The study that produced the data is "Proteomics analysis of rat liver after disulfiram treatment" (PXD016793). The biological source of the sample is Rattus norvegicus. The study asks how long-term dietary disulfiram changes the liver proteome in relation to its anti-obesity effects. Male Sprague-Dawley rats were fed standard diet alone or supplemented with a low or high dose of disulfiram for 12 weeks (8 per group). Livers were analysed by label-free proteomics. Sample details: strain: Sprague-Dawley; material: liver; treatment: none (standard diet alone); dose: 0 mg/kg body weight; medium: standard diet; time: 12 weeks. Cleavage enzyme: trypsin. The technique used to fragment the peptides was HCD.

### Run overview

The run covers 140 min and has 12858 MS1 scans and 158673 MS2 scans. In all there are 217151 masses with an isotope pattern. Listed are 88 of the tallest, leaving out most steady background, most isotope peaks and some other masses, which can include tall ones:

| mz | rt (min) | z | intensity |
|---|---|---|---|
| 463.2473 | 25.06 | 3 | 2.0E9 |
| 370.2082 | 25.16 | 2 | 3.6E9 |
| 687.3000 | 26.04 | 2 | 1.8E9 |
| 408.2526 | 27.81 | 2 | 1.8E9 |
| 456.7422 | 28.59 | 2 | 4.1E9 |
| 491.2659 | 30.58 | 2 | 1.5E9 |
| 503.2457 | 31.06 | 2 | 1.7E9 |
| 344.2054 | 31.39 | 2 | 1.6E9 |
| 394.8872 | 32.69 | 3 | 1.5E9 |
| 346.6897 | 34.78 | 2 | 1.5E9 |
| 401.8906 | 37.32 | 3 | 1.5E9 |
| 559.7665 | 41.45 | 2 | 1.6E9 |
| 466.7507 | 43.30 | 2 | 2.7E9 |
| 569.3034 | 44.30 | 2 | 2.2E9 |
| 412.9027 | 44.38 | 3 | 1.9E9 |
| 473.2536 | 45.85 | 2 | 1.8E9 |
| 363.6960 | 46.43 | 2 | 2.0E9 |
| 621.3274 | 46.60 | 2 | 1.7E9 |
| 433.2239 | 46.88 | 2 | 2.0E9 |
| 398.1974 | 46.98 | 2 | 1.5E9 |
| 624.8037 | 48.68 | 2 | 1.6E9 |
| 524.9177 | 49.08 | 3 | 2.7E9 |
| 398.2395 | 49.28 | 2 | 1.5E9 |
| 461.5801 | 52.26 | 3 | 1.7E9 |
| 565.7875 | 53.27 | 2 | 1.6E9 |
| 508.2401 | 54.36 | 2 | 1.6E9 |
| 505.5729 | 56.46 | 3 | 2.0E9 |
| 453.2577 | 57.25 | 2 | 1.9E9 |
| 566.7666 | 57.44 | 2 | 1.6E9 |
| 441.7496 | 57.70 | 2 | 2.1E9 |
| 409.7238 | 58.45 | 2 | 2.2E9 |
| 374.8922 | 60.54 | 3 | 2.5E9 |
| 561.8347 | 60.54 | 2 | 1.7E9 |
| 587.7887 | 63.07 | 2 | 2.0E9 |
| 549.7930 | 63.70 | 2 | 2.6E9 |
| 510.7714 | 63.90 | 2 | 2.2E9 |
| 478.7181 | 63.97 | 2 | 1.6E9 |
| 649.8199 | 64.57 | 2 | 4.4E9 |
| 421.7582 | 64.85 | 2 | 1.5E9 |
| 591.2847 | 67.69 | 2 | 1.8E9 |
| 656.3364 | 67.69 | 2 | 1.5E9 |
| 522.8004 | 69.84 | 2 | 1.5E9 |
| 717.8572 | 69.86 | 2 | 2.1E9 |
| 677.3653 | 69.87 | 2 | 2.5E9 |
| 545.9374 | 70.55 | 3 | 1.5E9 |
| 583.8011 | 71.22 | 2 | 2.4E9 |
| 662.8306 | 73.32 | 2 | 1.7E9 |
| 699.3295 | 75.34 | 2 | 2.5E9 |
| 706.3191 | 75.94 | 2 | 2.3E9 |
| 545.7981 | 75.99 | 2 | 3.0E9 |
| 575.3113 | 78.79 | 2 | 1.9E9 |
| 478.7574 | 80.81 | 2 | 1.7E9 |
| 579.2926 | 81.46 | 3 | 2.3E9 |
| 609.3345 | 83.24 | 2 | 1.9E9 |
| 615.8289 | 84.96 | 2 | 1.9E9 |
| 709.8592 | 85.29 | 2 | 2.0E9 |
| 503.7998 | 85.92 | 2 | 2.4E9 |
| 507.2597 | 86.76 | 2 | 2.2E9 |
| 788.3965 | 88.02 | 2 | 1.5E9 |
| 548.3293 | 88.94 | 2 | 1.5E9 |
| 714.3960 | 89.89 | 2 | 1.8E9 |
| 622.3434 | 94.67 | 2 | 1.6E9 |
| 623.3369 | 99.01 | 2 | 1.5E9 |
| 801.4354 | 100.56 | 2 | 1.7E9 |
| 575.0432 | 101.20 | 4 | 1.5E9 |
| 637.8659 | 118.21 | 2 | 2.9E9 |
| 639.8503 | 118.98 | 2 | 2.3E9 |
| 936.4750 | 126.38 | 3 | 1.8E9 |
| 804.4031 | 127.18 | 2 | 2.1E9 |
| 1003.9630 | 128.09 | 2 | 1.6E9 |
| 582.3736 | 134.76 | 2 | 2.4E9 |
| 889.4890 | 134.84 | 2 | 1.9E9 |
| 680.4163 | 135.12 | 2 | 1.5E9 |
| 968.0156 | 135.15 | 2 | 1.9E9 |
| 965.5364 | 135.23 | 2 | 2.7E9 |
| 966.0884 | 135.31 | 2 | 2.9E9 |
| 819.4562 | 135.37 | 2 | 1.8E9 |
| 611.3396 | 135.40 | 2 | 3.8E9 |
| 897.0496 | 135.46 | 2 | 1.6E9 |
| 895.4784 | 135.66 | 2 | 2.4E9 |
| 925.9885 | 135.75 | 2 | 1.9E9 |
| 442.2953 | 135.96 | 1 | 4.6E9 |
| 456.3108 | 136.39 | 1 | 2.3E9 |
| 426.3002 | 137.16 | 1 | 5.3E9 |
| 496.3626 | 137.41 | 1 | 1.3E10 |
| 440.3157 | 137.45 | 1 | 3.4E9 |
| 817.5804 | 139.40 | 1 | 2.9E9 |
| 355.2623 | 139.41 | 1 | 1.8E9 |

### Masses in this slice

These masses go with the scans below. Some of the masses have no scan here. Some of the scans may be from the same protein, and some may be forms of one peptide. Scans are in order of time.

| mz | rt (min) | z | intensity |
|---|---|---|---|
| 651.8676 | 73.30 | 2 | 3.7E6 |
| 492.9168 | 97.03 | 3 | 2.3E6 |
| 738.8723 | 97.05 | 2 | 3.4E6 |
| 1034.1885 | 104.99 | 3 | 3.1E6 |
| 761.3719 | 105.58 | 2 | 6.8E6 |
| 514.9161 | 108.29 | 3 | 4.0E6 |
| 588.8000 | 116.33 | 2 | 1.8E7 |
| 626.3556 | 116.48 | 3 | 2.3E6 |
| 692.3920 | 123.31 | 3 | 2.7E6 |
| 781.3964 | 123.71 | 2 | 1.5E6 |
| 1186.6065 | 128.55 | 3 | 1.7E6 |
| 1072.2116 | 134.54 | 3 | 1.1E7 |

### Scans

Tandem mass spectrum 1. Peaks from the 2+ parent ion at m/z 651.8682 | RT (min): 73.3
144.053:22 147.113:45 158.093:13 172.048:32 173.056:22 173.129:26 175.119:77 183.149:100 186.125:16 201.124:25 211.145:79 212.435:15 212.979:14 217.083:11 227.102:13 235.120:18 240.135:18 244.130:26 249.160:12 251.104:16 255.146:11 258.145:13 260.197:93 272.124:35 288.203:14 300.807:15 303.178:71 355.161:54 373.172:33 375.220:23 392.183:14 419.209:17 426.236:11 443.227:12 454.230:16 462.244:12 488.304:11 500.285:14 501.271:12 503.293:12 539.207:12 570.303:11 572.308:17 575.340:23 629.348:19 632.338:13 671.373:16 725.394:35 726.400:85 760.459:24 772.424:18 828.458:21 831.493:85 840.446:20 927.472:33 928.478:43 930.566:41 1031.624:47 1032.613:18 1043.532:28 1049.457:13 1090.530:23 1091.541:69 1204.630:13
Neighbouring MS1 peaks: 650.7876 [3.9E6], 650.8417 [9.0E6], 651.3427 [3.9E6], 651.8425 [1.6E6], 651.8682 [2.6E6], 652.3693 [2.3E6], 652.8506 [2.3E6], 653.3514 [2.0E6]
Assignment: DGVTVAK(cam)SIDLK
Est. probability: 75%
Close rivals: none
Protein: 60 kDa heat shock protein, mitochondrial (Hspd1, P63039), if the peptide is right
Assignments: y1 = 147.113 | b2 = 173.056 | int(GVT-H2O) = 240.135 | a3 = 244.130 | int(GVT) = 258.145 | y2 = 260.197 | b3 = 272.124 | b4-H2O = 355.161 | b4 = 373.172 | y3 = 375.220 | b5-H2O = 454.230 | y4 = 488.304 | b11-NH3(2+) = 570.303 | y5 = 575.340 | y6 = 760.459 | y7 = 831.493 | y8 = 930.566 | y9 = 1031.624 | b10 = 1043.532

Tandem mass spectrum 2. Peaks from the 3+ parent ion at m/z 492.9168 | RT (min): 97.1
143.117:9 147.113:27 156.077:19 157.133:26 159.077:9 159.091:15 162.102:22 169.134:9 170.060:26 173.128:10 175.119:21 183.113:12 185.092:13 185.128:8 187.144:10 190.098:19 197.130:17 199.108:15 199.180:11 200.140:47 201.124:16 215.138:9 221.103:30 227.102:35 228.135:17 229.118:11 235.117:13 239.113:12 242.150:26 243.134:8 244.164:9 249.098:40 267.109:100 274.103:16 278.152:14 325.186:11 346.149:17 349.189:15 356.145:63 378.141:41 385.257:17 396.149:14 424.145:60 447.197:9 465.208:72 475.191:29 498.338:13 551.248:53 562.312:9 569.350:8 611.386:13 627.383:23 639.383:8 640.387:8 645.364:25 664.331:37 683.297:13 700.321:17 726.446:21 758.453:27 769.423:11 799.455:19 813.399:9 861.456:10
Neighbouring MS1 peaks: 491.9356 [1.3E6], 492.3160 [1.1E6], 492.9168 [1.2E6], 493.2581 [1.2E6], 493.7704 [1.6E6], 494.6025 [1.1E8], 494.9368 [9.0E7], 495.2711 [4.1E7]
Assignment: GDKDIGNIISDAMK
Est. probability: 90%
Close rivals: none
Protein: 60 kDa heat shock protein, mitochondrial (Hspd1, P63039)
Assignments: y1 = 147.113 | y2 = 278.152 | y3 = 349.189 | y5 = 551.248 | y6 = 664.331 | b7-NH3 = 683.297 | b7 = 700.321

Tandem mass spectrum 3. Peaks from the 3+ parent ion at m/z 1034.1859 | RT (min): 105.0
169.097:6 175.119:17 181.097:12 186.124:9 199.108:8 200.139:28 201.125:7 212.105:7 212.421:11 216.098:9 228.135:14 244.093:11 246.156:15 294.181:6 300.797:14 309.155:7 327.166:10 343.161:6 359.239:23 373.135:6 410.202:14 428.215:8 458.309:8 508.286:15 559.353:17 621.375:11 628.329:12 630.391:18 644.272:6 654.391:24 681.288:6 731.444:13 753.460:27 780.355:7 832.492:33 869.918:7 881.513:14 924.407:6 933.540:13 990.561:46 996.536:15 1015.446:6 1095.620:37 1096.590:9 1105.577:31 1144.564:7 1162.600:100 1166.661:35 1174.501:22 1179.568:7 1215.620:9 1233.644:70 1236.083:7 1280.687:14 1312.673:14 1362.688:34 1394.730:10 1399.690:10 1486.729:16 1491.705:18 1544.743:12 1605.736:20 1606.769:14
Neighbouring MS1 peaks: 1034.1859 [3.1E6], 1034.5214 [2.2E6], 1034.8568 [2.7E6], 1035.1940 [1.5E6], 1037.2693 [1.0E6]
Assignment: NIGAK(cam)LVQDVANNTNEEAGDGTTTATVLAR
Est. probability: 70%
Close rivals: none
Protein: 60 kDa heat shock protein, mitochondrial (Hspd1, P63039), if the peptide is right
Assignments: y1 = 175.119 | a2 = 200.139 | int(TV) = 201.125 | int(NT) = 216.098 | b2 = 228.135 | int(QD) = 244.093 | y2 = 246.156 | int(VQD) = 343.161 | y3 = 359.239 | int(NEE) = 373.135 | y4 = 458.309 | y5 = 559.353 | y6 = 630.391 | b6 = 654.391 | y7 = 731.444 | b7 = 753.460 | y8 = 832.492 | b8 = 881.513 | y9 = 933.540 | y10 = 990.561 | b9 = 996.536 | b10 = 1095.620 | y11 = 1105.577 | y12 = 1162.600 | b11 = 1166.661 | y13-H2O = 1215.620 | y13 = 1233.644 | b24(2+) = 1236.083 | b12 = 1280.687 | y14 = 1362.688 | b13 = 1394.730 | y27-H2O(2+) = 1399.690 | y15 = 1491.705

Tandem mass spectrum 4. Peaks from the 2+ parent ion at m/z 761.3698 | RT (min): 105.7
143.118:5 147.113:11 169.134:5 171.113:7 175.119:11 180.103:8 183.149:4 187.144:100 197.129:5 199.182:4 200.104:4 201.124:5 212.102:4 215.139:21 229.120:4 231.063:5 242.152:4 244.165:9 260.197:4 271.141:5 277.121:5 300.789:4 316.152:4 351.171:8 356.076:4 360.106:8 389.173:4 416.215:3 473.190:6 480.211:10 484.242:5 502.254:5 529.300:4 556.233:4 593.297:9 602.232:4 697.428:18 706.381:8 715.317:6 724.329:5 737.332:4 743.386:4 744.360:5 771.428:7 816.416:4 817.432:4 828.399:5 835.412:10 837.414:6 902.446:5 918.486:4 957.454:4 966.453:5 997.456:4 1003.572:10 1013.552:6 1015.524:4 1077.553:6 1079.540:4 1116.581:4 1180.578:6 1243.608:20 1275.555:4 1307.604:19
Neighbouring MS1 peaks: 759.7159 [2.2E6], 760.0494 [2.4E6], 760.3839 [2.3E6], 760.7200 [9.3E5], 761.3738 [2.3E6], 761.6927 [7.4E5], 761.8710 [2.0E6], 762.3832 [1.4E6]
Assignment: TLN(deam)DELEIIEGM(ox)K
Est. probability: 98%
Close rivals: none
Protein: 60 kDa heat shock protein, mitochondrial (Hspd1, P63039)
Assignments: y1 = 147.113 | a2 = 187.144 | b2-H2O = 197.129 | int(LN(deam)-CO) = 201.124 | b2 = 215.139 | int(LN(deam)) = 229.120 | int(N(deam)D) = 231.063 | y2-NH3 = 277.121 | y3 = 351.171 | int(N(deam)DE) = 360.106 | y4-CH4SO = 416.215 | int(LN(deam)DE) = 473.190 | y4 = 480.211 | y5-CH4SO = 529.300 | b5-H2O = 556.233 | y5 = 593.297 | y6 = 706.381 | y7-CH4SO = 771.428 | y7 = 835.412 | y9-CH4SO = 1013.552 | y9 = 1077.553 | y11-CH4SO = 1243.608 | y11 = 1307.604

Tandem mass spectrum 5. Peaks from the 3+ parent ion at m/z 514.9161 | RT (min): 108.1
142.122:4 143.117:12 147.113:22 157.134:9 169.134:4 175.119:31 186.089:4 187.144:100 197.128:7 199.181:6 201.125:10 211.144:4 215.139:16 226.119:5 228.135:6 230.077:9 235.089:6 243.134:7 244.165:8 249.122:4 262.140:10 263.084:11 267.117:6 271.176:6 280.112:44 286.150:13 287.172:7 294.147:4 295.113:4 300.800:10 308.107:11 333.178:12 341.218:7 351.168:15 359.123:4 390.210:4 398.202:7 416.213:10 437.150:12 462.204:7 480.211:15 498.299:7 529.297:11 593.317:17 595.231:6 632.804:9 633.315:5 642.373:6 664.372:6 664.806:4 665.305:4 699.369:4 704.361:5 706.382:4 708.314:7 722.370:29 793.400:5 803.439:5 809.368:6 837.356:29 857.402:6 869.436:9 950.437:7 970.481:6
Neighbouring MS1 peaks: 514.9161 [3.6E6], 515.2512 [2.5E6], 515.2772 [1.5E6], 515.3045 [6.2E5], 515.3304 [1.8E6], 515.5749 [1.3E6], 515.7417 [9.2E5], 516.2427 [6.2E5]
Against scan 4, this peptide measures about 21.00 Da heavier. Recurring here: that scan's b2, y1, y3, y4 and y6.
Assignment: TLNDELEIIEGM(ox)K + a sodium ion in place of a proton (+21.982 Da) (site open)
Est. probability: 90%
Close rivals: none
Protein: 60 kDa heat shock protein, mitochondrial (Hspd1, P63039)
Assignments: y1 = 147.113 | a2 = 187.144 | b2-H2O = 197.128 | b2 = 215.139 | y3-CH4SO = 287.172 | y2 = 294.147 | y3 = 351.168 | y4-CH4SO = 416.213 | y4-H2O = 462.204 | y4 = 480.211 | y5-CH4SO = 529.297 | y11-CH4SO(2+) = 632.804 | y11(2+) = 664.806 | y11(2+) isotope = 665.305 | y6 = 706.382 | y7-CH4SO = 793.400 | a7 = 809.368 | b7 = 837.356 | y7 = 857.402 | b8 = 950.437 | y8 = 970.481

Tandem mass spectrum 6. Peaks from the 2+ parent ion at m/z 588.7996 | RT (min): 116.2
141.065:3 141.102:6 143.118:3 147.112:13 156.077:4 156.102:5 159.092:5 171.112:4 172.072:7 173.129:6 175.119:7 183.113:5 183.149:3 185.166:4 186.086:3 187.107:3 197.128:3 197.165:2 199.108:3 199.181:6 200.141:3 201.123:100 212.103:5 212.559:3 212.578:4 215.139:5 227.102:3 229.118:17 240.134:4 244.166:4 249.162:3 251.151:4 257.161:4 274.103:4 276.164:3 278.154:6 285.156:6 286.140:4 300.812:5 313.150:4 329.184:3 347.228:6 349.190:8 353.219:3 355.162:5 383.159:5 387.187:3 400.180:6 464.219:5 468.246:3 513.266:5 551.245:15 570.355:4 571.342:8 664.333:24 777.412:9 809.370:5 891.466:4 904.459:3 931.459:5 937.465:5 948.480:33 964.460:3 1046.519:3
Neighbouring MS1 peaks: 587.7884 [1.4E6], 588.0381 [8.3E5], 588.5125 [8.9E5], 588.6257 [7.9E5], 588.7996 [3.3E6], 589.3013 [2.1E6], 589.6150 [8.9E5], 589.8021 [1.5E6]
Relative to scan 2, the neutral mass is about 300.14 Da lighter. Recurring here: that scan's y1, y2, y3, y5 and y6. Shifted by that mass: that scan's b7 to 400.180 (b4 here).
Assignment: DIGNIISDAMK
Est. probability: 99%
Close rivals: none
Protein: 60 kDa heat shock protein, mitochondrial (Hspd1, P63039)
Assignments: int(IG-CO) = 143.118 | y1 = 147.112 | int(IG) = 171.112 | int(GN) = 172.072 | a2 = 201.123 | b2 = 229.118 | int(SDA) = 274.103 | y2 = 278.154 | int(IGN) = 285.156 | b3 = 286.140 | y3 = 349.190 | b4-NH3 = 383.159 | int(ISDA) = 387.187 | b4 = 400.180 | y4 = 464.219 | b5 = 513.266 | y5 = 551.245 | y6 = 664.333 | y7 = 777.412 | y8 = 891.466 | y9-NH3 = 931.459 | y9 = 948.480

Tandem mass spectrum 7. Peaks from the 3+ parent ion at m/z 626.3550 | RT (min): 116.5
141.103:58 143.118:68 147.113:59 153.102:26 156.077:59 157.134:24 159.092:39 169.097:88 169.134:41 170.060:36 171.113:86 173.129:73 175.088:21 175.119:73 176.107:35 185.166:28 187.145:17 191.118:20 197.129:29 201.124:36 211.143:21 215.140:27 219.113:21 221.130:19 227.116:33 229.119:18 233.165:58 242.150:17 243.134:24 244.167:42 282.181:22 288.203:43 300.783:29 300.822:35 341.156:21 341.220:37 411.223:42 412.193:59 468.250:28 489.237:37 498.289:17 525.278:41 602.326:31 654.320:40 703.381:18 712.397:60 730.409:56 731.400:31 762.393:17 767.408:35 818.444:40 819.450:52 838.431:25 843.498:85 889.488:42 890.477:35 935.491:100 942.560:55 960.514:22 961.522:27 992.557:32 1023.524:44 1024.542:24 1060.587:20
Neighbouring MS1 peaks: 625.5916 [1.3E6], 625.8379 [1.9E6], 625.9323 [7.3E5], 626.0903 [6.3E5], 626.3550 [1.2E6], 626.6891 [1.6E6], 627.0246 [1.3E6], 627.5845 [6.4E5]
Assignment: KISSVQSIVPALEIANAH
Est. probability: 99%
Close rivals: none
Protein: 60 kDa heat shock protein, mitochondrial (Hspd1, P63039)
Assignments: y1 = 156.077 | y2 = 227.116 | int(PAL) = 282.181 | y3 = 341.156 | int(PALE) = 411.223 | y4 = 412.193 | y9(2+) = 468.250 | b5-NH3 = 498.289 | y5 = 525.278 | y6 = 654.320 | b7-H2O = 712.397 | b7 = 730.409 | y14(2+) = 731.400 | y7 = 767.408 | y16(2+) = 818.444 | y8 = 838.431 | b8 = 843.498 | y9 = 935.491 | b9 = 942.560

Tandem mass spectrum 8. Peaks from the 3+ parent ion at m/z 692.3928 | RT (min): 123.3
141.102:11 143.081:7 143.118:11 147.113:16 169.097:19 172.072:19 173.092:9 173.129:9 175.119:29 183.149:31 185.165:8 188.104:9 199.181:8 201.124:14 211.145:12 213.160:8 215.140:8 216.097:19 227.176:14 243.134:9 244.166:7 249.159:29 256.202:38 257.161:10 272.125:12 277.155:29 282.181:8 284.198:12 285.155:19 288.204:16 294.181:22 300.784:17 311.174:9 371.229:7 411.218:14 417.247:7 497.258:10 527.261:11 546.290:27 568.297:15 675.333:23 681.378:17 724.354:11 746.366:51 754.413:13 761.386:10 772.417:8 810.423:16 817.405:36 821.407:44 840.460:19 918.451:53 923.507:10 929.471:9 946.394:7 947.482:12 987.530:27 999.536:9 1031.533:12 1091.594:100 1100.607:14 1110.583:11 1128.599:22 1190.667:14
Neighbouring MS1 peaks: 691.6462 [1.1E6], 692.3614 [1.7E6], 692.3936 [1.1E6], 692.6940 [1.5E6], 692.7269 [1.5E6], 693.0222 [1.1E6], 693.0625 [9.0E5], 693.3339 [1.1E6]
Assignment: K(ac)ISSVQSIVPALEIANAHR
Est. probability: 90%
Close rivals: none
Protein: 60 kDa heat shock protein, mitochondrial (Hspd1, P63039)
Assignments: a1 = 143.118 | y1 = 175.119 | a2 = 256.202 | int(PAL) = 282.181 | b2 = 284.198 | b3 = 371.229 | y4 = 497.258 | y5 = 568.297 | y6 = 681.378 | b7-H2O = 754.413 | b7 = 772.417 | y7 = 810.423 | y8 = 923.507 | y10 = 1091.594 | y11 = 1190.667

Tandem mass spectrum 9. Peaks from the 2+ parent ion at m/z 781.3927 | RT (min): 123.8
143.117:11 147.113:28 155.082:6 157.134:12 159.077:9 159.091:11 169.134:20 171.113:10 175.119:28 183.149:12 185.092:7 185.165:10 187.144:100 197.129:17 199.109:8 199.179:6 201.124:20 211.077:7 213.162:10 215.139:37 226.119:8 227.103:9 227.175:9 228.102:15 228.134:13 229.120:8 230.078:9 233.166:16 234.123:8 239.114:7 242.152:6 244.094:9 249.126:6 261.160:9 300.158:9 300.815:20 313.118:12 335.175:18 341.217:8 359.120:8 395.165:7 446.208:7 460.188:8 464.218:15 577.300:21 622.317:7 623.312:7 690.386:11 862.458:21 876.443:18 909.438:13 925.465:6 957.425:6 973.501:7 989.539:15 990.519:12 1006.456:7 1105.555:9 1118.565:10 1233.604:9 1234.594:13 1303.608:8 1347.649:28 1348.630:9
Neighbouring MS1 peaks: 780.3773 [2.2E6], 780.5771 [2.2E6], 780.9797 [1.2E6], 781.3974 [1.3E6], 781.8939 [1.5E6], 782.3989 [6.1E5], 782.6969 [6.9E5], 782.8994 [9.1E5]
Compared with scan 5, the neutral mass is about 19.04 Da heavier. Shared peaks include that scan's b2 and y1. Shifted by that mass: scan 5's y7 to 876.443, y8 to 989.539.
Assignment: TLNDELE(cam)IIEGMK
Est. probability: 90%
Close rivals: none
Protein: 60 kDa heat shock protein, mitochondrial (Hspd1, P63039)
Assignments: y1 = 147.113 | a2 = 187.144 | b2-H2O = 197.129 | b2 = 215.139 | y3 = 335.175 | int(NDE) = 359.120 | y4-H2O = 446.208 | y4 = 464.218 | y5 = 577.300 | y6 = 690.386 | y7 = 876.443 | y8 = 989.539 | y9 = 1118.565 | y10 = 1233.604 | y11 = 1347.649

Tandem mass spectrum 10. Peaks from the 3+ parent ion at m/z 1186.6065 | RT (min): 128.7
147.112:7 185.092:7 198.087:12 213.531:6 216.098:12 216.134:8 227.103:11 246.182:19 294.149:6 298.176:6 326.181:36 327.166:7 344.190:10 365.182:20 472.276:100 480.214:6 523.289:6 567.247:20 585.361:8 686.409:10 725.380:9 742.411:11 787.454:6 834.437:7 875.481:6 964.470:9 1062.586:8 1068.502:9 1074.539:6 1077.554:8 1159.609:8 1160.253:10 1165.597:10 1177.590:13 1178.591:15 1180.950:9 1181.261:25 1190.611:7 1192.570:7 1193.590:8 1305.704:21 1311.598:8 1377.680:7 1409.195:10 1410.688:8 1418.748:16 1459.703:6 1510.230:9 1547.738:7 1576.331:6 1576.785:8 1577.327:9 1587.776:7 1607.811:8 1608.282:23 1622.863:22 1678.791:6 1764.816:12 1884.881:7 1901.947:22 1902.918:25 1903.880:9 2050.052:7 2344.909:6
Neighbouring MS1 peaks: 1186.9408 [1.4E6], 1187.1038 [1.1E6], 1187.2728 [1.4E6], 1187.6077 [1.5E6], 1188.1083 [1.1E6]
Assignment: QSKPVTTPEEIAQVATISANGDKDIGNIISDAM(ox)K
Est. probability: 90%
Close rivals: none
Protein: 60 kDa heat shock protein, mitochondrial (Hspd1, P63039)
Assignments: y1 = 147.112 | b2-H2O = 198.087 | b2 = 216.098 | y2 = 294.149 | int(PVT) = 298.176 | b3-H2O = 326.181 | b3-NH3 = 327.166 | b3 = 344.190 | y3 = 365.182 | y4 = 480.214 | b5-NH3 = 523.289 | y5 = 567.247 | b7-NH3 = 725.380 | b7 = 742.411 | y9 = 964.470 | y10 = 1077.554 | y23-H2O(2+) = 1165.597 | p-NH3(3+) = 1180.950 | y11 = 1192.570 | b11-NH3 = 1193.590 | y31(2+) = 1607.811 | y17 = 1764.816 | y20 = 2050.052
Apparently also in the isolation window: TTQSGFEGFIKDQFTTLPEVK [z=2] - y2 = 246.182 | y4 = 472.276 | y5 = 585.361 | y6 = 686.409 | y7 = 787.454 | y9 = 1062.586 | b10 = 1068.502 | y11 = 1305.704

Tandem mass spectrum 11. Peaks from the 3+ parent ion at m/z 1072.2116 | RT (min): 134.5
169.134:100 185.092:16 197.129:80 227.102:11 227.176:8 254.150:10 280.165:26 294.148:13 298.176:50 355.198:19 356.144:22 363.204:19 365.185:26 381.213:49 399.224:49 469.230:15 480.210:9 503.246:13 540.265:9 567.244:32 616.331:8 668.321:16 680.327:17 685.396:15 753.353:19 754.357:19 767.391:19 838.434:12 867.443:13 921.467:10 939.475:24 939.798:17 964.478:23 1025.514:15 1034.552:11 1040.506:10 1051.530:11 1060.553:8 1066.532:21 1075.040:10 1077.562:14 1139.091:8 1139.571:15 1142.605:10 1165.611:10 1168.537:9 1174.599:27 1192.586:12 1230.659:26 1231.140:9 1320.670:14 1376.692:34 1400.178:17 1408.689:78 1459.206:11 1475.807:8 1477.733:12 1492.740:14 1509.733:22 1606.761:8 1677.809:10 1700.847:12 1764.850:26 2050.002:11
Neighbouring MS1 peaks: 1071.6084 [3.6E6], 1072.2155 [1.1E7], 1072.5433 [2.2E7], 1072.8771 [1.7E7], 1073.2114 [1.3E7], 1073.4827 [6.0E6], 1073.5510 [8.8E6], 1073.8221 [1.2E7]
Relative to scan 10, this peptide measures about 343.18 Da lighter. Recurring here: that scan's y2, y3, y4, y5, y9, y10, y11 and y17. Shifted by that mass: that scan's b7 to 399.224 (b4 here).
Assignment: PVTTPEEIAQVATISANGDKDIGNIISDAM(ox)K
Est. probability: 99%
Close rivals: none
Protein: 60 kDa heat shock protein, mitochondrial (Hspd1, P63039)
Assignments: a2 = 169.134 | b2 = 197.129 | int(PE) = 227.102 | int(II) = 227.176 | b3-H2O = 280.165 | y2 = 294.148 | b3 = 298.176 | int(PEE) = 356.144 | y3 = 365.185 | b4-H2O = 381.213 | b4 = 399.224 | int(PEEI) = 469.230 | y4 = 480.210 | y5-CH4SO = 503.246 | int(PEEIA) = 540.265 | y5 = 567.244 | y6-CH4SO = 616.331 | int(PEEIAQ) = 668.321 | y6 = 680.327 | b7 = 754.357 | b8 = 867.443 | y18(2+) = 939.475 | y9 = 964.478 | y20(2+) = 1025.514 | y10-NH3 = 1060.553 | b10 = 1066.532 | y21(2+) = 1075.040 | y10 = 1077.562 | y22(2+) = 1139.091 | b11 = 1165.611 | y23(2+) = 1174.599 | y11 = 1192.586 | y24(2+) = 1231.140 | y12 = 1320.670 | y27-NH3(2+) = 1400.178 | y27(2+) = 1408.689 | y28(2+) = 1459.206 | y14 = 1492.740 | y29(2+) = 1509.733 | y15 = 1606.761 | y16 = 1677.809 | y17-CH4SO = 1700.847 | y17 = 1764.850 | y20 = 2050.002

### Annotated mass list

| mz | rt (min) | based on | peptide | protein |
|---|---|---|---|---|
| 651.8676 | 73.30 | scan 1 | DGVTVAK(cam)SIDLK (uncertain) | Hspd1, if the peptide is right |
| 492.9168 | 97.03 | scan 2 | GDKDIGNIISDAMK | Hspd1 |
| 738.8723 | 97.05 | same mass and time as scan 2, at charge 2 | GDKDIGNIISDAMK | Hspd1 |
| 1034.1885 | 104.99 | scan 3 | NIGAK(cam)LVQDVANNTNEEAGDGTTTATVLAR (uncertain) | Hspd1, if the peptide is right |
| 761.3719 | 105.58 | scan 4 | TLN(deam)DELEIIEGM(ox)K | Hspd1 |
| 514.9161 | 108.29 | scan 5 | TLNDELEIIEGM(ox)K plus a sodium ion in place of a proton (+21.982 Da), site not determined | Hspd1 |
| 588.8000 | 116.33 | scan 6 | DIGNIISDAMK | Hspd1 |
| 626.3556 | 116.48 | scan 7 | KISSVQSIVPALEIANAH | Hspd1 |
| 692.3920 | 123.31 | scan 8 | K(ac)ISSVQSIVPALEIANAHR | Hspd1 |
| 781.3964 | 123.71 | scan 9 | TLNDELE(cam)IIEGMK | Hspd1 |
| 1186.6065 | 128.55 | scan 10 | QSKPVTTPEEIAQVATISANGDKDIGNIISDAM(ox)K | Hspd1 |
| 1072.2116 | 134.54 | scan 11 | PVTTPEEIAQVATISANGDKDIGNIISDAM(ox)K | Hspd1 |

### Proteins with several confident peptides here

- Scans 2, 4, 5, 6, 7, 8, 9, 10 and 11: 7 peptides of 60 kDa heat shock protein, mitochondrial (Hspd1, P63039). These scans cover residues 158-191, 206-218 and 250-268 of its 573 residues. Scans 1 and 3 may belong here too.